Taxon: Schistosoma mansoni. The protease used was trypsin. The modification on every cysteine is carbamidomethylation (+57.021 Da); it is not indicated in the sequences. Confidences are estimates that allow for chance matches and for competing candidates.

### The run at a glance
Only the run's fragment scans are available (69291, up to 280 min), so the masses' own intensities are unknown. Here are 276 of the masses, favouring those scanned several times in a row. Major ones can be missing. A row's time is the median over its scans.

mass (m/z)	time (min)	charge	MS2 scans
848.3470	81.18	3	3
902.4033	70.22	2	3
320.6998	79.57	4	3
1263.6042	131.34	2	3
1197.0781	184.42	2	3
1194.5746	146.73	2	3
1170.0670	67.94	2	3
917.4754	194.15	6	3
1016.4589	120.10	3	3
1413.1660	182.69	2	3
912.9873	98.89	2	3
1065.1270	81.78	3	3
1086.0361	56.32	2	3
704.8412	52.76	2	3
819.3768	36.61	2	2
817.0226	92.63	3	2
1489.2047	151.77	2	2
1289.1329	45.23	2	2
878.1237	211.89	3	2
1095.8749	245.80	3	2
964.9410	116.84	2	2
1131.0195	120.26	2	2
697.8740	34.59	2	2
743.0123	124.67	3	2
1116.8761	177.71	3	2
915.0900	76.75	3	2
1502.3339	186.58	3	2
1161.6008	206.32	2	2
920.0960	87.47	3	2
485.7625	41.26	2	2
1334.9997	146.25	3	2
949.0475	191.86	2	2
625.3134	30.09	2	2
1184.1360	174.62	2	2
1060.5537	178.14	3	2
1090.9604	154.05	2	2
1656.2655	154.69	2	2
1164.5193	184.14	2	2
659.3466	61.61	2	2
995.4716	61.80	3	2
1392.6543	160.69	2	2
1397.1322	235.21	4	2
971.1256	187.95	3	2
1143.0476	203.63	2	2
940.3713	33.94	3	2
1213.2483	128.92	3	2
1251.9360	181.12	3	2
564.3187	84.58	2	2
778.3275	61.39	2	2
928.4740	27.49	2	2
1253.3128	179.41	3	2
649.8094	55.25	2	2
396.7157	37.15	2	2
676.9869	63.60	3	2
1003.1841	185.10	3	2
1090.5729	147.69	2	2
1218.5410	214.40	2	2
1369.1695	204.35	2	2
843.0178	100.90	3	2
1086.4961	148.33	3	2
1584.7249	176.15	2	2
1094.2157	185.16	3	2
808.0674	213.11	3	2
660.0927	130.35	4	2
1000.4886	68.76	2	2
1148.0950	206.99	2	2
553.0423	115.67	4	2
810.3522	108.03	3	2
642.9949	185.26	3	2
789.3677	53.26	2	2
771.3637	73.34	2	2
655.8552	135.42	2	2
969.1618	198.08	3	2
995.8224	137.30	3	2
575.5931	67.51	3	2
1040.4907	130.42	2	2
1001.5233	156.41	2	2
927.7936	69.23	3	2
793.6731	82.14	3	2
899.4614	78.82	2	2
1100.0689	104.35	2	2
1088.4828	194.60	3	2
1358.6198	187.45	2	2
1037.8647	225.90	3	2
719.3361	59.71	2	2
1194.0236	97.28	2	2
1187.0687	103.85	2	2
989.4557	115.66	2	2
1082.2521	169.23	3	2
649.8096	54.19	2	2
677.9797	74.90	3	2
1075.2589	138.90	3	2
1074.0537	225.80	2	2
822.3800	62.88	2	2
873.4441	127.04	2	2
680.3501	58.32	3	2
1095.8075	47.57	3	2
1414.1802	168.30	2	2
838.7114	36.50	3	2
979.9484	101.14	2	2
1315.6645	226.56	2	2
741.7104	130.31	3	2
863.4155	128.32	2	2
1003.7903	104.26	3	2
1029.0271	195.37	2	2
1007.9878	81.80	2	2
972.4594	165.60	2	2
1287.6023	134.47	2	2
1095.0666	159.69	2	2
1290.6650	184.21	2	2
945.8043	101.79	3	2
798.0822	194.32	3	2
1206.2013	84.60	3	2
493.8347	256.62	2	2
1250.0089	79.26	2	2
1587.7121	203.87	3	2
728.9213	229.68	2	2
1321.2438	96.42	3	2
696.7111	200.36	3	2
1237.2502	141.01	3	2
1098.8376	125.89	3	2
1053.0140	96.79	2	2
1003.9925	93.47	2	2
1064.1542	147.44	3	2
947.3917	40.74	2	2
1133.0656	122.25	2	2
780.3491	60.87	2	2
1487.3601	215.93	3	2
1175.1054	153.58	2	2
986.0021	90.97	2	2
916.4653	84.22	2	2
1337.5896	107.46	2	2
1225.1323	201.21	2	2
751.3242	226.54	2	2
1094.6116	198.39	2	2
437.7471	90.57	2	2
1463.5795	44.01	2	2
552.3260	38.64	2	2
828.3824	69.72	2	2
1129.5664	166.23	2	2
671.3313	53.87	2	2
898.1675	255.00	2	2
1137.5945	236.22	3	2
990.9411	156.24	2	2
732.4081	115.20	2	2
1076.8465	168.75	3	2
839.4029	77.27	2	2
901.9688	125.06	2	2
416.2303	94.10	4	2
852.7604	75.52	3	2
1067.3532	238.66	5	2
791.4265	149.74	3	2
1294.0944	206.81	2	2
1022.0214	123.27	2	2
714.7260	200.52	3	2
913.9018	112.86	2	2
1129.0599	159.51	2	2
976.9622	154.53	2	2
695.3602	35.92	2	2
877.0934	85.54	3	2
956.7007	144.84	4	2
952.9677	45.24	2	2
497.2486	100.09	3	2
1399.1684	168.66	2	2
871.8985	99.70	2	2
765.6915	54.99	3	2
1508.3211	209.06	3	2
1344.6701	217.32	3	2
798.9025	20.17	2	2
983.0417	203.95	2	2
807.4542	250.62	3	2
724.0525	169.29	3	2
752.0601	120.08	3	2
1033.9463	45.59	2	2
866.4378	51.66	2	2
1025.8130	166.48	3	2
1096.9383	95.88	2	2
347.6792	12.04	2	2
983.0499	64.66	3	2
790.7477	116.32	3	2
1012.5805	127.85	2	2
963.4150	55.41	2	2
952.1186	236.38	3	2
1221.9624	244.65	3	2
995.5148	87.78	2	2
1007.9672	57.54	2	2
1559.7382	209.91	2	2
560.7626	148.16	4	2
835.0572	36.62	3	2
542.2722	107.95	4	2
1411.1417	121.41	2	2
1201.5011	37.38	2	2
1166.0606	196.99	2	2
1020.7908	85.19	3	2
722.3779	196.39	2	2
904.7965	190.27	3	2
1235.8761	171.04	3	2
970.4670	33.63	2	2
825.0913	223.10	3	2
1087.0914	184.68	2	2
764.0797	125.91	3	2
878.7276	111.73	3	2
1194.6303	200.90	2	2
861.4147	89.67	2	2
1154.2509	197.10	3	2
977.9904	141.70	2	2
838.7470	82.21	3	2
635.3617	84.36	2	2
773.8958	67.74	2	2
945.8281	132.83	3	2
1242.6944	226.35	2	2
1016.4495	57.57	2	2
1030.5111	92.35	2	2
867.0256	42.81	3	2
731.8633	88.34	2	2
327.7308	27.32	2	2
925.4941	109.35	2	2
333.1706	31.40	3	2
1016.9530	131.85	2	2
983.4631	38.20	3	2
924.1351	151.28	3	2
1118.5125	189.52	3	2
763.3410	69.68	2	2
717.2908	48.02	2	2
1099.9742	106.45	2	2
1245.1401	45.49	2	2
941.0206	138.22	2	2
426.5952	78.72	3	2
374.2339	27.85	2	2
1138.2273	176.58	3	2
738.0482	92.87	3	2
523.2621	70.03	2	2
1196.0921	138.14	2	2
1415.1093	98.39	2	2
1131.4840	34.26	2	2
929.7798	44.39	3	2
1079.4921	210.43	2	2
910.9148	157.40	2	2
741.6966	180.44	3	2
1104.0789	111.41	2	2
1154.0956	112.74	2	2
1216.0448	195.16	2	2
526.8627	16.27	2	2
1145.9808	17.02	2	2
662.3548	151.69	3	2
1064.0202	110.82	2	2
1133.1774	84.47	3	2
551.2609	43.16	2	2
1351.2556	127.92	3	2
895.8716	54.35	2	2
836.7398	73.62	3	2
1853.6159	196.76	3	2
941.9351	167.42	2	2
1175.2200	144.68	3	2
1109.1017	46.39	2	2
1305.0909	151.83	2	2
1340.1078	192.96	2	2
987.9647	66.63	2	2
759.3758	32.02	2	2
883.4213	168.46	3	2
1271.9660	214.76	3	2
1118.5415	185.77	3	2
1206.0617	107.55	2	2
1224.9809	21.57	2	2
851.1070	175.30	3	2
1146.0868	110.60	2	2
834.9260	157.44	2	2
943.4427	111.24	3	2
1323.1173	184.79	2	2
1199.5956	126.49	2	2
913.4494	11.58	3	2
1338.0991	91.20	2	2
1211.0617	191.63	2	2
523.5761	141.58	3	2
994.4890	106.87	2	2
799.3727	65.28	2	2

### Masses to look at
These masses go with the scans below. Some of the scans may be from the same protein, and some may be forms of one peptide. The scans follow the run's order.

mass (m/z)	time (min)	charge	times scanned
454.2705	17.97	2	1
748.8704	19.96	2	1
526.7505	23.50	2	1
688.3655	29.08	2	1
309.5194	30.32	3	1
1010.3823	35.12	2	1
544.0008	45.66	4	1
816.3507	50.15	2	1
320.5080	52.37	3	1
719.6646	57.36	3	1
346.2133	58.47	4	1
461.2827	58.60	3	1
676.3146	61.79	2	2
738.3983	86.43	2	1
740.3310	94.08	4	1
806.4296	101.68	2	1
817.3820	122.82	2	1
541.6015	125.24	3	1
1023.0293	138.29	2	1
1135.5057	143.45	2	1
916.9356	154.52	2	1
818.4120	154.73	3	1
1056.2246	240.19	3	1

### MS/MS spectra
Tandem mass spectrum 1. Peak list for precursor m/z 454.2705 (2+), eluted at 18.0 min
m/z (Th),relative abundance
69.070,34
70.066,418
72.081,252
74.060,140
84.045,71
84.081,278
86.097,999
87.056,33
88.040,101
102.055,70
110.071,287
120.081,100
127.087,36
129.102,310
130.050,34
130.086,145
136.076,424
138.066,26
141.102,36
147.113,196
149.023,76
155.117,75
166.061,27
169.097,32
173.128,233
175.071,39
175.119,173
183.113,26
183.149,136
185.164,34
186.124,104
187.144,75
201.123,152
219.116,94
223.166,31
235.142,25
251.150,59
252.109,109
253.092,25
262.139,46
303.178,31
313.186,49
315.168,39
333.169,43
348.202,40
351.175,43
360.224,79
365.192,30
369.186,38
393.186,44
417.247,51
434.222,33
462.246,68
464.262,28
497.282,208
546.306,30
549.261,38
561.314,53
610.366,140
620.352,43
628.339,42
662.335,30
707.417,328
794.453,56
Interpretation: ISPLHNVK
Posterior probability: 99%
Protein: Prolyl endopeptidase (W8GKU3)
Marked peaks: y(1) at 147.113; y(3) at 360.224; y(4) at 497.282; y(5) at 610.366; y(6) at 707.417; y(7) at 794.453; b(2) at 201.123; y(1)-H2O at 129.102; y(1)-NH3 at 130.086; b(2)-H2O at 183.113; a(2) at 173.128; internal LH at 251.150; internal HN at 252.109; internal PLH at 348.202; internal HNV at 351.175; internal LHN at 365.192; internal PLHN at 462.246; internal LHNV at 464.262; internal PLHNV at 561.314; imm P at 70.066; imm V at 72.081; imm K-NH3 at 84.081; imm L/I at 86.097; imm N at 87.056; imm H at 110.071

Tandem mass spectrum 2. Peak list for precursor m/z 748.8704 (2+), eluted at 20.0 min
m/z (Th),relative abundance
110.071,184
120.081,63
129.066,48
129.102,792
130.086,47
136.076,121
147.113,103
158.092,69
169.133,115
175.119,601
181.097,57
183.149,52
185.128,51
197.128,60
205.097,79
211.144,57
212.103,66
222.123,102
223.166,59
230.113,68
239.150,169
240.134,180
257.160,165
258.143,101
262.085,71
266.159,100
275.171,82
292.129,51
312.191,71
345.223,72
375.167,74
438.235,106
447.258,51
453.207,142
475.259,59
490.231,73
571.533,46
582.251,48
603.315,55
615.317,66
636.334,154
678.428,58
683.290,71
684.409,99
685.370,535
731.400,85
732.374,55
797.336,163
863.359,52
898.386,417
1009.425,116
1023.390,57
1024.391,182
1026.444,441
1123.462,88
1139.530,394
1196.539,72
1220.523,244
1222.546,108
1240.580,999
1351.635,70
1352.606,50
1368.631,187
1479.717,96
Interpretation: KQTLQTNTEYDR
Posterior probability: 99%
Protein: Endoplasmic reticulum transmembrane protein (Q15ET3)
Marked peaks: y(1) at 175.119; y(3) at 453.207; y(4) at 582.251; y(5) at 683.290; y(6) at 797.336; y(7) at 898.386; y(8) at 1026.444; y(9) at 1139.530; y(10) at 1240.580; y(11) at 1368.631; b(2) at 257.160; y(1)-NH3 at 158.092; y(8)-NH3 at 1009.425; b(2)-H2O at 239.150; b(2)-NH3 at 240.134; internal QT-H2O at 212.103; internal QT at 230.113; imm Y at 136.076

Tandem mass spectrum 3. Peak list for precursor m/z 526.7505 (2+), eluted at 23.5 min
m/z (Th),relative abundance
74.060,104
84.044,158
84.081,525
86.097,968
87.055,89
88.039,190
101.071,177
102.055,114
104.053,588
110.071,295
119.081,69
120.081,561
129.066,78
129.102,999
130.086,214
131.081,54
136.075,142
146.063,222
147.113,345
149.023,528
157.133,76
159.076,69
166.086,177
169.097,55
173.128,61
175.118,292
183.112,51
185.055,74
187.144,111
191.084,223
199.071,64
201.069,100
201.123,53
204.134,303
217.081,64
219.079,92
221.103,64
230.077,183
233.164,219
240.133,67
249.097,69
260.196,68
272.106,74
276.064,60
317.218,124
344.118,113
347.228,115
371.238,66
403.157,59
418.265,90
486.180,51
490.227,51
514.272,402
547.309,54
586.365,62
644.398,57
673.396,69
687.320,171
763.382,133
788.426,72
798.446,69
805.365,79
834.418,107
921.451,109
Interpretation: MSASEEASIK
Posterior probability: 99%
Protein: Endoplasmic reticulum transmembrane protein (Q15ET3)
Marked peaks: y(1) at 147.113; y(2) at 260.196; y(3) at 347.228; y(4) at 418.265; y(5) at 547.309; y(7) at 763.382; y(8) at 834.418; y(9) at 921.451; b(2) at 219.079; y(1)-H2O at 129.102; y(1)-NH3 at 130.086; b(2)-H2O at 201.069; b(3)-H2O at 272.106; a(2) at 191.084; imm E-H2O at 84.044; imm K-NH3 at 84.081; imm L/I at 86.097; imm E at 102.055; imm M at 104.053

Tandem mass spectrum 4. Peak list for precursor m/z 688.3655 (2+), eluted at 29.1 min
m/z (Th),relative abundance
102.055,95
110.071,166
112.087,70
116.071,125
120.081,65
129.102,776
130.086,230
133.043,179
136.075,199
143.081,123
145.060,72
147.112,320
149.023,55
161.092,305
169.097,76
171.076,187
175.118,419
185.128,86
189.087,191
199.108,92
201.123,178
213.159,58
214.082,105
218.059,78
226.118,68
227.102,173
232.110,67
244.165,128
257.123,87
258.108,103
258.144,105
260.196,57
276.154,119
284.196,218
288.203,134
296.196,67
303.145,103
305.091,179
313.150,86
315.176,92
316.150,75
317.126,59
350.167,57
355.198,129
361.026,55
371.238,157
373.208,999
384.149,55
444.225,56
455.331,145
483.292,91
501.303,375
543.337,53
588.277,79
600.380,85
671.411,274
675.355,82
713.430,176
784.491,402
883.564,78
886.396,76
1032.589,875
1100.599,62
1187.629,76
Interpretation: TSSGCVLAVKPEK
Posterior probability: 99%
Protein: Cysteine-rich with egf-like domains protein (A0A3Q0KQR3)
Marked peaks: y(1) at 147.112; y(2) at 276.154; y(3) at 373.208; y(4) at 501.303; y(5) at 600.380; y(6) at 671.411; y(7) at 784.491; y(8) at 883.564; y(10) at 1100.599; y(11) at 1187.629; b(2) at 189.087; y(1)-H2O at 129.102; y(1)-NH3 at 130.086; y(2)-H2O at 258.144; y(3)-H2O at 355.198; y(4)-H2O at 483.292; b(2)-H2O at 171.076; b(3)-H2O at 258.108; a(2) at 161.092; internal VLA at 284.196; internal SGC at 305.091; internal GCV at 317.126; internal CVLA at 444.225; imm E at 102.055; imm C(cam) at 133.043

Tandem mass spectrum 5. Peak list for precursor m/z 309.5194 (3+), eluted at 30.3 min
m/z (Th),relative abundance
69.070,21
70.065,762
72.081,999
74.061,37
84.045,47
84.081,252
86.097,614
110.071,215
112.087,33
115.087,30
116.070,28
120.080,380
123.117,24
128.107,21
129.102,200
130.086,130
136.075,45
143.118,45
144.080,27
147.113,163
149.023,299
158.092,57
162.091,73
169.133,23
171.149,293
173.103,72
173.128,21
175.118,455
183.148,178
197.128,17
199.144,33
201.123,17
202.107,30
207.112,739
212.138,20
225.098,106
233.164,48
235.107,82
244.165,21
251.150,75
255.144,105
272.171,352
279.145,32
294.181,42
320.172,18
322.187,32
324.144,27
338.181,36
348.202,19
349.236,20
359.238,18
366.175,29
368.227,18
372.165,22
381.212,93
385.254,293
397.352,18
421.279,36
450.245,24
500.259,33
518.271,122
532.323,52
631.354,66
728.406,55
Interpretation: VVPLHSFK
Posterior probability: 99%
Protein: Prolyl endopeptidase (W8GKU3)
Marked peaks: y(1) at 147.113; y(1)++ at 74.061; y(2) at 294.181; y(3) at 381.212; y(4) at 518.271; y(5) at 631.354; y(6) at 728.406; b(2) at 199.144; y(1)-H2O at 129.102; y(1)-NH3 at 130.086; y(4)-H2O at 500.259; a(2) at 171.149; internal VP-CO at 169.133; internal VP at 197.128; internal SF-CO at 207.112; internal HS at 225.098; internal SF at 235.107; internal LH at 251.150; internal LHS-H2O at 320.172; internal LHS at 338.181; internal PLH at 348.202; internal HSF at 372.165; imm P at 70.065; imm V at 72.081; imm K-NH3 at 84.081; imm L/I at 86.097; imm H at 110.071; imm F at 120.080

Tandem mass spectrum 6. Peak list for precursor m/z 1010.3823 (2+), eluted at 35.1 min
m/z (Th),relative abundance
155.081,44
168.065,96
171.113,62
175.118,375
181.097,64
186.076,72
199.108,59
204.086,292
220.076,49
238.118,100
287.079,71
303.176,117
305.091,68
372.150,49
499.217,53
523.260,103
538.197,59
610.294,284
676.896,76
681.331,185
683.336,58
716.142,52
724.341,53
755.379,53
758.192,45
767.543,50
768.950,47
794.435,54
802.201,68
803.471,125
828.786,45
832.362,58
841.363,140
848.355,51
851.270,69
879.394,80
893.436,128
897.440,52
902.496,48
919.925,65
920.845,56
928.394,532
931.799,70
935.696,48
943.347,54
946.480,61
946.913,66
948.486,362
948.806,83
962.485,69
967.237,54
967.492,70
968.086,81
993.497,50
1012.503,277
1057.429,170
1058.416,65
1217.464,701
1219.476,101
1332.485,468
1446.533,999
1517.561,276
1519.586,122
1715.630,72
Interpretation: CSGPTANDCESCASGYQR
Posterior probability: 99%
Protein: Cysteine-rich with egf-like domains protein (A0A3Q0KQR3)
Marked peaks: y(1) at 175.118; y(2) at 303.176; y(4) at 523.260; y(5) at 610.294; y(6) at 681.331; y(7) at 841.363; y(8) at 928.394; y(9) at 1057.429; y(10) at 1217.464; y(11) at 1332.485; y(12) at 1446.533; y(13) at 1517.561; b(3) at 305.091; b(3)-H2O at 287.079; a(2) at 220.076; internal GP at 155.081; internal PT-CO at 171.113; internal PT-H2O at 181.097; internal PT at 199.108; internal PTAND at 499.217

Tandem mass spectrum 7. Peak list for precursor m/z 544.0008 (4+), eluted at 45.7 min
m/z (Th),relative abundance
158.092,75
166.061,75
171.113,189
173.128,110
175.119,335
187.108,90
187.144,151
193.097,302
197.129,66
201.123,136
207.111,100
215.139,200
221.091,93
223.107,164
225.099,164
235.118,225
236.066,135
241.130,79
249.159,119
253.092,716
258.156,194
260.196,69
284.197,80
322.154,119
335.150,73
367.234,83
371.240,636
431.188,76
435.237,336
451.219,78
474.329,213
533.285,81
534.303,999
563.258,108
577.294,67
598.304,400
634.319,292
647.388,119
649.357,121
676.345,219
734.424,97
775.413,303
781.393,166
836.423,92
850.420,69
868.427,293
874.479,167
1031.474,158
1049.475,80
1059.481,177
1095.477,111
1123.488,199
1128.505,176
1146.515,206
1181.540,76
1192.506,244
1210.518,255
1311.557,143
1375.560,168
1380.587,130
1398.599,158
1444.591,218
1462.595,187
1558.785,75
Interpretation: DHPHEM[Oxidation]RPETESLYLM[Oxidation]R
Posterior probability: 90%
Protein: Endoplasmic reticulum transmembrane protein (Q15ET3)
Marked peaks: y(1) at 175.119; y(2) at 322.154; y(3) at 435.237; y(4) at 598.304; b(2) at 253.092; b(11) at 1375.560; b(12) at 1462.595; y(1)-NH3 at 158.092; y(2)-CH4SO at 258.156; y(3)-CH4SO at 371.240; y(4)-CH4SO at 534.303; y(5)-CH4SO at 647.388; y(6)-NH3 at 781.393; b(12)-CH4SO at 1398.599; b(12)-H2O at 1444.591; a(2) at 225.099

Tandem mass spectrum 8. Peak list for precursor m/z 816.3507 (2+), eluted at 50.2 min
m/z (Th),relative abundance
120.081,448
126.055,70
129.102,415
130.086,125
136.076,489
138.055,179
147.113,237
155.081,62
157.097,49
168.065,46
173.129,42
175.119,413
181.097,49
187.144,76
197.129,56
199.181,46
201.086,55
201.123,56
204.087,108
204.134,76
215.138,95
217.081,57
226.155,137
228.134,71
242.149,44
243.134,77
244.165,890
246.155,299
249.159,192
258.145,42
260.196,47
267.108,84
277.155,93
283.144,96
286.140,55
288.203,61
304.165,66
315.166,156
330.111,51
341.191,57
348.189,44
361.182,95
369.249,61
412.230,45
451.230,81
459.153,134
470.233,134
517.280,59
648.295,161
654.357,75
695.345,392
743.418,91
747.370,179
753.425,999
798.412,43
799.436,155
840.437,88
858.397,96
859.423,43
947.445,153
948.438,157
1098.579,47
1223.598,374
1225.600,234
Interpretation: GVFYCM[Oxidation]YPQHEGK
Posterior probability: 99%
Protein: Prolyl endopeptidase (W8GKU3)
Marked peaks: y(1) at 147.113; y(2) at 204.134; y(4) at 470.233; y(6) at 695.345; b(2) at 157.097; b(3) at 304.165; y(1)-NH3 at 130.086; y(3)-H2O at 315.166; a(2) at 129.102; imm F at 120.081; imm Y at 136.076

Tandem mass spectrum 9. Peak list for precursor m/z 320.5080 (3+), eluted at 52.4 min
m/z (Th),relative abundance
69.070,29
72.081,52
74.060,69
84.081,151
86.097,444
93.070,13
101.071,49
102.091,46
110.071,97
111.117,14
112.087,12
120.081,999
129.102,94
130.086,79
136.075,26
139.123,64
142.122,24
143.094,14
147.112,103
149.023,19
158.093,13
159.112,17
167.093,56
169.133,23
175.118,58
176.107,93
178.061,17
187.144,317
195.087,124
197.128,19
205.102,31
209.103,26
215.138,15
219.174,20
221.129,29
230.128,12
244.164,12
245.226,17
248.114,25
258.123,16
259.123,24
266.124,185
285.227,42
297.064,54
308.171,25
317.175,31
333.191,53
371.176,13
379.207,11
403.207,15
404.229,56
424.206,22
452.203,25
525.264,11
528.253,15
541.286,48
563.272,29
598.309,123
Interpretation: FTIGHAWK
Posterior probability: 99%
Protein: Prolyl endopeptidase (W8GKU3)
Marked peaks: y(1) at 147.112; y(1)++ at 74.060; y(2) at 333.191; y(3) at 404.229; y(4) at 541.286; y(5) at 598.309; y(1)-H2O at 129.102; y(1)-NH3 at 130.086; a(2) at 221.129; internal GH-CO at 167.093; internal TI-CO at 187.144; internal GH at 195.087; internal TI-H2O at 197.128; internal HA at 209.103; internal TI at 215.138; internal AW-CO at 230.128; internal AW at 258.123; internal GHA at 266.124; internal IGH at 308.171; internal IGHA at 379.207; internal GHAW at 452.203; imm K-NH3 at 84.081; imm L/I at 86.097; imm H at 110.071; imm F at 120.081

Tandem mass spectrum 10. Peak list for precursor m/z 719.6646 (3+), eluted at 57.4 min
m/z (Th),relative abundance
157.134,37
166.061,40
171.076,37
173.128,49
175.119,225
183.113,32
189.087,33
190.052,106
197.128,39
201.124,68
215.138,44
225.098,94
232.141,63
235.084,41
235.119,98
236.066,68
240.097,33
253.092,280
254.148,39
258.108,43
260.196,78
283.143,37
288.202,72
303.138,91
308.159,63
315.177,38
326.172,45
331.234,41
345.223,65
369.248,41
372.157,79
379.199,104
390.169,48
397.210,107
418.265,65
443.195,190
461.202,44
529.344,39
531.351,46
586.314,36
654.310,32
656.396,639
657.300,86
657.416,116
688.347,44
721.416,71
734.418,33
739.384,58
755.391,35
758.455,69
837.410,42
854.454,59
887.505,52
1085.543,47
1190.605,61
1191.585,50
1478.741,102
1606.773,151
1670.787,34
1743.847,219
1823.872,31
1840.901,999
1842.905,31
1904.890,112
Interpretation: DHPHEMRPETESLYLM[Oxidation]R
Posterior probability: 30%
Next best: DHPHEM[Oxidation]RPETESLYLMR (30%)
Protein: Endoplasmic reticulum transmembrane protein (Q15ET3), if the peptide is right
Marked peaks for the leading candidate: y(1) at 175.119; y(13) at 1670.787; y(15) at 1904.890; b(2) at 253.092; y(6)-CH4SO at 734.418; y(10)-CH4SO at 1190.605; y(14)-CH4SO at 1743.847; y(15)-CH4SO at 1840.901; b(2)-H2O at 235.084; b(7)-H2O++ at 443.195; a(2) at 225.098

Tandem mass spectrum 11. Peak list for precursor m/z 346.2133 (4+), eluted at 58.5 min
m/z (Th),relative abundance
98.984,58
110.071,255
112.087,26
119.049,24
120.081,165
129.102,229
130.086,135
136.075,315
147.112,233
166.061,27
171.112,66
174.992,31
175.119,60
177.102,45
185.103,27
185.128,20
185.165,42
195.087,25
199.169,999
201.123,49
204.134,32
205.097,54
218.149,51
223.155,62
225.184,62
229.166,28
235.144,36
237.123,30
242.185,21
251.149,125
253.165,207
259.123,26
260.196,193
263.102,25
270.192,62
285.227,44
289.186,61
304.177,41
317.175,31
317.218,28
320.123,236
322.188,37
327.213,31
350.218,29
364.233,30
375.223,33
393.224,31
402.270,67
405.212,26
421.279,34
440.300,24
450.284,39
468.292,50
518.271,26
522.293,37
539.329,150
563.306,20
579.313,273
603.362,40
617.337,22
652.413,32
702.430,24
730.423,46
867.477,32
Interpretation: IRPTYVIHLAAK
Posterior probability: 99%
Protein: GDP-L-fucose synthase (A0A3Q0KJX7)
Marked peaks: y(1) at 147.112; y(2) at 218.149; y(3) at 289.186; y(4) at 402.270; y(5) at 539.329; y(6) at 652.413; b(2) at 270.192; b(4) at 468.292; b(6) at 730.423; y(1)-H2O at 129.102; y(1)-NH3 at 130.086; y(2)-NH3 at 201.123; b(2)-NH3 at 253.165; b(3)-NH3 at 350.218; b(3)-H2O++ at 175.119; b(4)-H2O at 450.284; a(4) at 440.300; a(6) at 702.430; internal HLA at 322.188; internal IHL at 364.233; internal HLAA at 393.224; internal RPTY at 518.271; imm H at 110.071; imm R-NH3 at 112.087; imm Y at 136.075

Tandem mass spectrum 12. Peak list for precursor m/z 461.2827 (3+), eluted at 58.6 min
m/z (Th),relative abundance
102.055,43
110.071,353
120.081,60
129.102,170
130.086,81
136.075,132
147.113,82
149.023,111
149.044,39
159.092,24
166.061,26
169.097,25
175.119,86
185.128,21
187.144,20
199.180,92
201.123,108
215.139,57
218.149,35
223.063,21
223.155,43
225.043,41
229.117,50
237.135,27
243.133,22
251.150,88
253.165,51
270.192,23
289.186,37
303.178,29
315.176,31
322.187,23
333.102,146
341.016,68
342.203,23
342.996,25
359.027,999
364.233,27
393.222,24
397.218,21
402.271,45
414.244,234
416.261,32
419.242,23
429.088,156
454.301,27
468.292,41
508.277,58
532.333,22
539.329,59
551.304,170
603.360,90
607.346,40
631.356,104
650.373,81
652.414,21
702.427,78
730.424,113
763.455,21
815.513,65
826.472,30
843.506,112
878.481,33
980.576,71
Same neutral mass as scan 11, at another charge and at about the same time. The peaks in common include that scan's b(4), b(6), y(1), y(2), y(3), y(4), y(5) and y(6).
Interpretation: IRPTYVIHLAAK
Posterior probability: 99%
Protein: GDP-L-fucose synthase (A0A3Q0KJX7)
Marked peaks: y(1) at 147.113; y(2) at 218.149; y(3) at 289.186; y(4) at 402.271; y(5) at 539.329; y(6) at 652.414; b(2) at 270.192; b(4) at 468.292; b(5) at 631.356; b(6) at 730.424; b(7) at 843.506; y(1)-H2O at 129.102; y(1)-NH3 at 130.086; y(2)-NH3 at 201.123; b(2)-NH3 at 253.165; b(3)-H2O++ at 175.119; a(5) at 603.360; a(6) at 702.427; a(7) at 815.513; internal HLA at 322.187; internal IHL at 364.233; internal HLAA at 393.222; imm H at 110.071; imm Y at 136.075

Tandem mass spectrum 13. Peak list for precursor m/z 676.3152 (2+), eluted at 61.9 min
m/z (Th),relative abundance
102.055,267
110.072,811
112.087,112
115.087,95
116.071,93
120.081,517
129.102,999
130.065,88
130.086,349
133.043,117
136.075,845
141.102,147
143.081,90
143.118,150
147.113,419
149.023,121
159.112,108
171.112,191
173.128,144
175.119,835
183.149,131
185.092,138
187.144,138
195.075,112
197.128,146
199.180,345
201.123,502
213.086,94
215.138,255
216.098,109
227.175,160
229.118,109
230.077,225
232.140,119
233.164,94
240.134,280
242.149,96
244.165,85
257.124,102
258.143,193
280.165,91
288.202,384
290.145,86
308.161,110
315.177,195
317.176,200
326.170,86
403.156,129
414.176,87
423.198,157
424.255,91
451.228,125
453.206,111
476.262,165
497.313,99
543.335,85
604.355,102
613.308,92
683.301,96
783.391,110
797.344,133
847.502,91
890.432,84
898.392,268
Relative to scan 2, this peptide measures about 145.11 Da lighter. Shared peaks include scan 2's y(1), y(3), y(5), y(6) and y(7).
Interpretation: [Gln->pyro-Glu]-QTLQTNTEYDR
Posterior probability: 90%
Protein: Endoplasmic reticulum transmembrane protein (Q15ET3)
Marked peaks: y(1) at 175.119; y(2) at 290.145; y(3) at 453.206; y(5) at 683.301; y(6) at 797.344; y(7) at 898.392; b(2) at 213.086; b(3) at 326.170; b(2)-H2O at 195.075; b(3)-H2O at 308.161; a(2) at 185.092; imm E at 102.055; imm R-NH3 at 112.087; imm Y at 136.075

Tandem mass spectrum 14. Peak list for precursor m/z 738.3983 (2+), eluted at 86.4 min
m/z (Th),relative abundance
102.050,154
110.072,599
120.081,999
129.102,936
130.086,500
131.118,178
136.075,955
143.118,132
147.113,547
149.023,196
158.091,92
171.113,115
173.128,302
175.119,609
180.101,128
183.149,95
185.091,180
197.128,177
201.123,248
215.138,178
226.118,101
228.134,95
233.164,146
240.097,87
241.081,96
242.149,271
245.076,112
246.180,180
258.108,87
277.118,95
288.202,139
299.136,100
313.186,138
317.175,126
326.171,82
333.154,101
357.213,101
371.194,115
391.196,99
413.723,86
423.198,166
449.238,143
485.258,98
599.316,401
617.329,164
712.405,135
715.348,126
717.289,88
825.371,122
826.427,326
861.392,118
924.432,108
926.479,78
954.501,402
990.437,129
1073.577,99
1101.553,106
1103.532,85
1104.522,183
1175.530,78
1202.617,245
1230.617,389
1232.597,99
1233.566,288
Interpretation: IRDVDLNQFEVK
Posterior probability: 99%
Protein: Prolyl endopeptidase (W8GKU3)
Marked peaks: y(1) at 147.113; y(2) at 246.180; b(5) at 599.316; b(6) at 712.405; b(7) at 826.427; b(7)++ at 413.723; b(8) at 954.501; b(9) at 1101.553; b(10) at 1230.617; y(1)-H2O at 129.102; y(1)-NH3 at 130.086; y(3)-H2O at 357.213; y(9)-H2O at 1073.577; a(10) at 1202.617; imm F at 120.081
Probably co-isolated: IQELEEDLEAER (2+, m/z 737.36): y(1) at 175.119; b(2) at 242.149; b(3) at 371.194; y(5) at 617.329; y(7) at 861.392; y(8) at 990.437

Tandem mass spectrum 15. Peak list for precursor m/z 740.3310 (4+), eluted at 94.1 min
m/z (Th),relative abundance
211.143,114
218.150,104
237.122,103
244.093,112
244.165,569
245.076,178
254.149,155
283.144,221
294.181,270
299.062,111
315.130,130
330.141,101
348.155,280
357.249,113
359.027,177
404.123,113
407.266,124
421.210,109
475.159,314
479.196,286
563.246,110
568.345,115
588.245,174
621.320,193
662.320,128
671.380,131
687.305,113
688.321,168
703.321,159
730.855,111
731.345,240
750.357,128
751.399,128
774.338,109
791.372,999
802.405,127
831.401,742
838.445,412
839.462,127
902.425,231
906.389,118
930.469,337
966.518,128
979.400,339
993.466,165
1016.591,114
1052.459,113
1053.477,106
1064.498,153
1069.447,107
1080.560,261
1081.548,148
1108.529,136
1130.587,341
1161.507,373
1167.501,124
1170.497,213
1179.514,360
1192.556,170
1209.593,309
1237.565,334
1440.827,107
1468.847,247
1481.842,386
Interpretation: TTYPIDETMVHNGPPHDSNYGYSYAK isolated at M+1
Posterior probability: 40%
Next best: TTYPIDETMVHN[Deamidated]GPPHDSNYGYSYAK (20%)
Protein: GDP-L-fucose synthase (A0A3Q0KJX7), if the peptide is right
Marked peaks for the leading candidate: y(2) at 218.150; y(6) at 688.321; y(10) at 1167.501; b(9) at 1052.459; b(3)-H2O at 348.155

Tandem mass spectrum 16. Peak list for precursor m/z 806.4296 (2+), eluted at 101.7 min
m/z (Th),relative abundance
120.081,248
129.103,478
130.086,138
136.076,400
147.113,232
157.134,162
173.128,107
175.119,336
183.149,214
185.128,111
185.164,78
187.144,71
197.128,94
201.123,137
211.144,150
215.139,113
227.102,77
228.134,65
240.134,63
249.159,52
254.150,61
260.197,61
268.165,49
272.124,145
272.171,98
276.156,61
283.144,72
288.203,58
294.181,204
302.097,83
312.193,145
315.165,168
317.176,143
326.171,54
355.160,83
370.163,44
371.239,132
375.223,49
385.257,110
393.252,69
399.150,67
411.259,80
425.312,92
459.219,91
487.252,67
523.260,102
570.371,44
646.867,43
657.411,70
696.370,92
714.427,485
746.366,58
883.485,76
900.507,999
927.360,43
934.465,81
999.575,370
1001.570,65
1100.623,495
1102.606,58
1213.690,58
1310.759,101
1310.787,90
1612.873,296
Interpretation: N[Deamidated]GEPLTVWGSGKPLR
Posterior probability: 95%
Protein: GDP-L-fucose synthase (A0A3Q0KJX7)
Marked peaks: y(1) at 175.119; y(2) at 288.203; y(3) at 385.257; y(5) at 570.371; y(6) at 657.411; y(7) at 714.427; y(8) at 900.507; y(9) at 999.575; y(10) at 1100.623; y(12) at 1310.759; b(3) at 302.097; b(4) at 399.150; y(8)-NH3 at 883.485; internal PLT-H2O at 294.181; internal PLT at 312.193; internal PLTV at 411.259

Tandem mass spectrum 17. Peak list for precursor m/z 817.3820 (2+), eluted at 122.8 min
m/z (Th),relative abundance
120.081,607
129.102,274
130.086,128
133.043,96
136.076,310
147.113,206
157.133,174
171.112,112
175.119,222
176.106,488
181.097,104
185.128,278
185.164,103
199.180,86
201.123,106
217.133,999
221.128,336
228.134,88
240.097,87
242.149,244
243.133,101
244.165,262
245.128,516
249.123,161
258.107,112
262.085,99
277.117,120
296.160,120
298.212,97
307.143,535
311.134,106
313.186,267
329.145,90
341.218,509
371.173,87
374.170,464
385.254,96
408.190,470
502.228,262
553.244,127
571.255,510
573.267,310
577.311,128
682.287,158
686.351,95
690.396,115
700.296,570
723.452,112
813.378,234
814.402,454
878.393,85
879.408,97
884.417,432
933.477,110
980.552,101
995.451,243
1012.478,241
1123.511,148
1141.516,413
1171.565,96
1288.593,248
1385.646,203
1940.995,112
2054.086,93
Interpretation: FTPFEQAIEYTCK
Posterior probability: 99%
Protein: GDP-L-fucose synthase (A0A3Q0KJX7)
Marked peaks: y(1) at 147.113; y(2) at 307.143; y(3) at 408.190; y(4) at 571.255; y(5) at 700.296; y(6) at 813.378; y(7) at 884.417; y(8) at 1012.478; y(9) at 1141.516; y(10) at 1288.593; y(11) at 1385.646; b(2) at 249.123; y(1)-H2O at 129.102; y(1)-NH3 at 130.086; y(4)-H2O at 553.244; y(5)-H2O at 682.287; y(8)-NH3 at 995.451; y(9)-H2O at 1123.511; a(2) at 221.128; internal AI-CO at 157.133; internal AI at 185.128; internal PF-CO at 217.133; internal EQ-H2O at 240.097; internal IE at 243.133; internal PF at 245.128; internal EQ at 258.107; internal TC at 262.085; internal FE at 277.117; internal EQA-H2O at 311.134; internal QAI at 313.186; internal EQA at 329.145; internal PFE at 374.170; internal PFEQ at 502.228; internal PFEQA at 573.267; internal PFEQAI at 686.351; imm F at 120.081; imm C(cam) at 133.043; imm Y at 136.076

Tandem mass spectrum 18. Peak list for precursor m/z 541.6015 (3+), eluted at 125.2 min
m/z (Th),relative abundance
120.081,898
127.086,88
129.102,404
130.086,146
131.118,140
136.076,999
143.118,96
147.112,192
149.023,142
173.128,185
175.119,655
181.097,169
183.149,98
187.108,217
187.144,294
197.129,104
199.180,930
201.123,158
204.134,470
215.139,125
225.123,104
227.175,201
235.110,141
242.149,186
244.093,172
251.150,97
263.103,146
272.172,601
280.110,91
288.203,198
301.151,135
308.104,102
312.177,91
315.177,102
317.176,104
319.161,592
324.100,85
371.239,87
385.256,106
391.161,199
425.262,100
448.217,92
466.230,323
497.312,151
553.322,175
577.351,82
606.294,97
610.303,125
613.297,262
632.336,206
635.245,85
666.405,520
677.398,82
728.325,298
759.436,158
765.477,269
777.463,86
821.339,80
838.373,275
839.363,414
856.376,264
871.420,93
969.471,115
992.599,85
Interpretation: YCFCNIVLQLHR
Posterior probability: 99%
Protein: Protein SCAI (A0A3Q0KKZ4)
Marked peaks: y(1) at 175.119; y(2) at 312.177; y(3) at 425.262; y(4) at 553.322; y(5) at 666.405; y(6) at 765.477; y(8) at 992.599; b(2) at 324.100; imm F at 120.081; imm Y at 136.076

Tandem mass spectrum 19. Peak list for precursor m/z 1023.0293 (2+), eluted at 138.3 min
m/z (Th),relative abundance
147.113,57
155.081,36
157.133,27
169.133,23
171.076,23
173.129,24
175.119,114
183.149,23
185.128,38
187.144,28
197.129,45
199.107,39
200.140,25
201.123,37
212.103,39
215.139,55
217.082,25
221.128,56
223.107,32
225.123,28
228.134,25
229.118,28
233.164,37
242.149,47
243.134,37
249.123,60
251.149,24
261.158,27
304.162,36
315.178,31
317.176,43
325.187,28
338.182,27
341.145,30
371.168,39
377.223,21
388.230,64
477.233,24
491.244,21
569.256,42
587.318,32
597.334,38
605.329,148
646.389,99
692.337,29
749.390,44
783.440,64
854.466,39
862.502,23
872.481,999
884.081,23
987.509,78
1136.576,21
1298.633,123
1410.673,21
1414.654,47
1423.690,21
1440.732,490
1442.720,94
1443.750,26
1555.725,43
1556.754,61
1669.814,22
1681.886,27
Interpretation: KTFLDPNEIDPEGLTSLR
Posterior probability: 90%
Protein: Prolyl endopeptidase (W8GKU3)
Marked peaks: y(1) at 175.119; y(6) at 646.389; y(8) at 872.481; y(9) at 987.509; y(13) at 1440.732; b(5) at 605.329; y(8)-H2O at 854.466; b(5)-H2O at 587.318; internal SL-CO at 173.129; internal LT-CO at 187.144; internal LT-H2O at 197.129; internal SL at 201.123; internal PN at 212.103; internal LT at 215.139; internal TF-CO at 221.128; internal EI-H2O at 225.123; internal LD at 229.118; internal FL-CO at 233.164; internal EI at 243.134; internal TF at 249.123; internal FL at 261.158; internal PNE at 341.145; internal TFLD at 477.233; internal PNEID at 569.256

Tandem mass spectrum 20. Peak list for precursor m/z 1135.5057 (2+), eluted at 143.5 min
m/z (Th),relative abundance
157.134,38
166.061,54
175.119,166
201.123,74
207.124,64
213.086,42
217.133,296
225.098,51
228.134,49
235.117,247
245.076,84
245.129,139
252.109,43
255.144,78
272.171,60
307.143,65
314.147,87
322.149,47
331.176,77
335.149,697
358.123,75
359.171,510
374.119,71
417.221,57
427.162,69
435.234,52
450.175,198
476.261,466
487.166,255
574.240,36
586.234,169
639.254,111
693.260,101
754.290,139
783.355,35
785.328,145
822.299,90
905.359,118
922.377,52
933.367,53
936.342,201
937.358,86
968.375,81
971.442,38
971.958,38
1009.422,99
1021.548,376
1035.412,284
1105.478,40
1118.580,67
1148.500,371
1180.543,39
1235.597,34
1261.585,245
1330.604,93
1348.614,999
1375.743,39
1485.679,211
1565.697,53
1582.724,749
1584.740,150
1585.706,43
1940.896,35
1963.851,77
Interpretation: none found

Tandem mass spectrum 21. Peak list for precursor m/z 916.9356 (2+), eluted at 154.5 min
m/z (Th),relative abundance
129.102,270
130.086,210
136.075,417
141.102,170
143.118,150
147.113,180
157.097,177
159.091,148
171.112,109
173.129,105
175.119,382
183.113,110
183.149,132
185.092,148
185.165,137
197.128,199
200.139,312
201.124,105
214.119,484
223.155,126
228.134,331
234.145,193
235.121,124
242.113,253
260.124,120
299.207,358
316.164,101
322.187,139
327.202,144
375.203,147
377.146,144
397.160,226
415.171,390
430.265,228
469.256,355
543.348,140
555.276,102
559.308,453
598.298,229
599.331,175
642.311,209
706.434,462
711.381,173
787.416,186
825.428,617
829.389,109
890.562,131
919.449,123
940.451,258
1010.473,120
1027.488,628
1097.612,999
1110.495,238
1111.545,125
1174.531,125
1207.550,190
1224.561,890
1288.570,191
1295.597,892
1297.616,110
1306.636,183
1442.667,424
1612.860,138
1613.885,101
Interpretation: VGGLFANM[Oxidation]SDNLEFFR
Posterior probability: 99%
Protein: GDP-L-fucose synthase (A0A3Q0KJX7)
Marked peaks: y(1) at 175.119; y(2) at 322.187; y(3) at 469.256; y(4) at 598.298; y(5) at 711.381; y(6) at 825.428; y(7) at 940.451; y(8) at 1027.488; y(9) at 1174.531; y(10) at 1288.570; b(2) at 157.097; b(3) at 214.119; b(4) at 327.202; y(10)-CH4SO at 1224.561; y(11)-CH4SO at 1295.597; y(12)-CH4SO at 1442.667; a(2) at 129.102; a(4) at 299.207; internal GGL at 228.134; internal GGLF at 375.203

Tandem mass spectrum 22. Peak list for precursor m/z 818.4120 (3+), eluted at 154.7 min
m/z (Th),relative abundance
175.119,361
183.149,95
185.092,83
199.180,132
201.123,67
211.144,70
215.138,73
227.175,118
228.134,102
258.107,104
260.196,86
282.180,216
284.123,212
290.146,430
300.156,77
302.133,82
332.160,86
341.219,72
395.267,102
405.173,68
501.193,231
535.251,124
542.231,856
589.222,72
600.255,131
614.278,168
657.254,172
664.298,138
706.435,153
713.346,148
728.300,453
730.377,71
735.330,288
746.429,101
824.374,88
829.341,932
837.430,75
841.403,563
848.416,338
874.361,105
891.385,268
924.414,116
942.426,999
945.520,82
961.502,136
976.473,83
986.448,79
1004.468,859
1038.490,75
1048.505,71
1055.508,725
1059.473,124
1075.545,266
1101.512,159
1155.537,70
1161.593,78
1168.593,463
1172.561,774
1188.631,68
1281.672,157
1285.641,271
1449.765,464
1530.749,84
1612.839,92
Interpretation: IPSNSDVQYPALLILTADHDDR
Posterior probability: 98%
Protein: Prolyl endopeptidase (W8GKU3)
Marked peaks: y(1) at 175.119; y(2) at 290.146; y(3) at 405.173; y(4) at 542.231; y(5) at 657.254; y(6) at 728.300; y(7) at 829.341; y(8) at 942.426; y(9) at 1055.508; y(10) at 1168.593; y(11) at 1281.672; y(13) at 1449.765; y(14) at 1612.839; b(2) at 211.144; b(6) at 614.278; b(7) at 713.346; b(8) at 841.403; b(9) at 1004.468; b(10) at 1101.512; b(11) at 1172.561; b(12) at 1285.641; y(8)-H2O at 924.414; y(9)-NH3 at 1038.490; b(8)-NH3 at 824.374; b(9)-H2O at 986.448; b(11)-NH3 at 1155.537; a(2) at 183.149; a(9) at 976.473; internal PS at 185.092; internal LL-CO at 199.180; internal LT at 215.138; internal LL at 227.175; internal VQ at 228.134; internal PAL at 282.180; internal SDV-H2O at 284.123; internal SDV at 302.133; internal YPA at 332.160; internal PALL at 395.267; internal PSNSD at 501.193

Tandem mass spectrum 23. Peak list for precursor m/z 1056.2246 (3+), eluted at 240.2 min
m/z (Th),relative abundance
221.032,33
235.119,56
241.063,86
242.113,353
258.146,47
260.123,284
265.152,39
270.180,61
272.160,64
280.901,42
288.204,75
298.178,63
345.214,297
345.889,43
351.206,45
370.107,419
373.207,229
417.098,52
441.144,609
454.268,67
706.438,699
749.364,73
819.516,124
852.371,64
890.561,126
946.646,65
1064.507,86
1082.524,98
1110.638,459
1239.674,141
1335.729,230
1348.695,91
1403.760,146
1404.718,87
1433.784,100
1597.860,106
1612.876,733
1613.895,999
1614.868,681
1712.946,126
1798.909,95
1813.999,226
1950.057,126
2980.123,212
Interpretation: not identified

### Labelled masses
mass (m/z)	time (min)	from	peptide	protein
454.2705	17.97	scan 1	ISPLHNVK	Prolyl endopeptidase (W8GKU3)
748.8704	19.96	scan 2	KQTLQTNTEYDR	Endoplasmic reticulum transmembrane protein (Q15ET3)
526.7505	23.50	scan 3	MSASEEASIK	Endoplasmic reticulum transmembrane protein (Q15ET3)
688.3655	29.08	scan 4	TSSGCVLAVKPEK	Cysteine-rich with egf-like domains protein (A0A3Q0KQR3)
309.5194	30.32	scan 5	VVPLHSFK	Prolyl endopeptidase (W8GKU3)
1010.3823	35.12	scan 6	CSGPTANDCESCASGYQR	Cysteine-rich with egf-like domains protein (A0A3Q0KQR3)
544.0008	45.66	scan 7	DHPHEM[Oxidation]RPETESLYLM[Oxidation]R	Endoplasmic reticulum transmembrane protein (Q15ET3)
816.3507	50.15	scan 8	GVFYCM[Oxidation]YPQHEGK	Prolyl endopeptidase (W8GKU3)
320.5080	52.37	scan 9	FTIGHAWK	Prolyl endopeptidase (W8GKU3)
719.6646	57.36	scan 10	DHPHEMRPETESLYLM[Oxidation]R (only a guess)	Endoplasmic reticulum transmembrane protein (Q15ET3), if the peptide is right
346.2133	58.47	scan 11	IRPTYVIHLAAK	GDP-L-fucose synthase (A0A3Q0KJX7)
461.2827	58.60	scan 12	IRPTYVIHLAAK	GDP-L-fucose synthase (A0A3Q0KJX7)
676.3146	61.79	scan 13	[Gln->pyro-Glu]-QTLQTNTEYDR	Endoplasmic reticulum transmembrane protein (Q15ET3)
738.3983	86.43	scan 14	IRDVDLNQFEVK	Prolyl endopeptidase (W8GKU3)
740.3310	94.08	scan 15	TTYPIDETMVHNGPPHDSNYGYSYAK isolated at M+1 (only a guess)	GDP-L-fucose synthase (A0A3Q0KJX7), if the peptide is right
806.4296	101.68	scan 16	N[Deamidated]GEPLTVWGSGKPLR	GDP-L-fucose synthase (A0A3Q0KJX7)
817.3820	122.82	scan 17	FTPFEQAIEYTCK	GDP-L-fucose synthase (A0A3Q0KJX7)
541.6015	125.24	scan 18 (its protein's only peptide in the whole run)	YCFCNIVLQLHR	Protein SCAI (A0A3Q0KKZ4) (rests on one peptide)
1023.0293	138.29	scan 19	KTFLDPNEIDPEGLTSLR	Prolyl endopeptidase (W8GKU3)
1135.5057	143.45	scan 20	unlabelled	-
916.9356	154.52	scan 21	VGGLFANM[Oxidation]SDNLEFFR	GDP-L-fucose synthase (A0A3Q0KJX7)
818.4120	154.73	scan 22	IPSNSDVQYPALLILTADHDDR	Prolyl endopeptidase (W8GKU3)
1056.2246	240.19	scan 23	unlabelled	-

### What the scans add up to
- Scans 1, 5, 8, 9, 14, 19 and 22: 7 peptides of Prolyl endopeptidase (W8GKU3). These scans cover residues 113-130, 186-198, 429-440, 591-598 and 616-653 of its 712 residues.
- Scans 2, 3, 7 and 13: 4 peptides of Endoplasmic reticulum transmembrane protein (Q15ET3). These scans cover residues 80-96, 130-139 and 203-214 of its 240 residues. Scan 10 may belong here too.
- Scans 4 and 6: 2 peptides of Cysteine-rich with egf-like domains protein (A0A3Q0KQR3). These scans cover residues 266-283 and 327-339 of its 426 residues.
- Scans 11, 12, 16, 17 and 21: 4 peptides of GDP-L-fucose synthase (A0A3Q0KJX7). These scans cover residues 59-86, 199-213 and 295-307 of its 318 residues. Scan 15 may belong here too.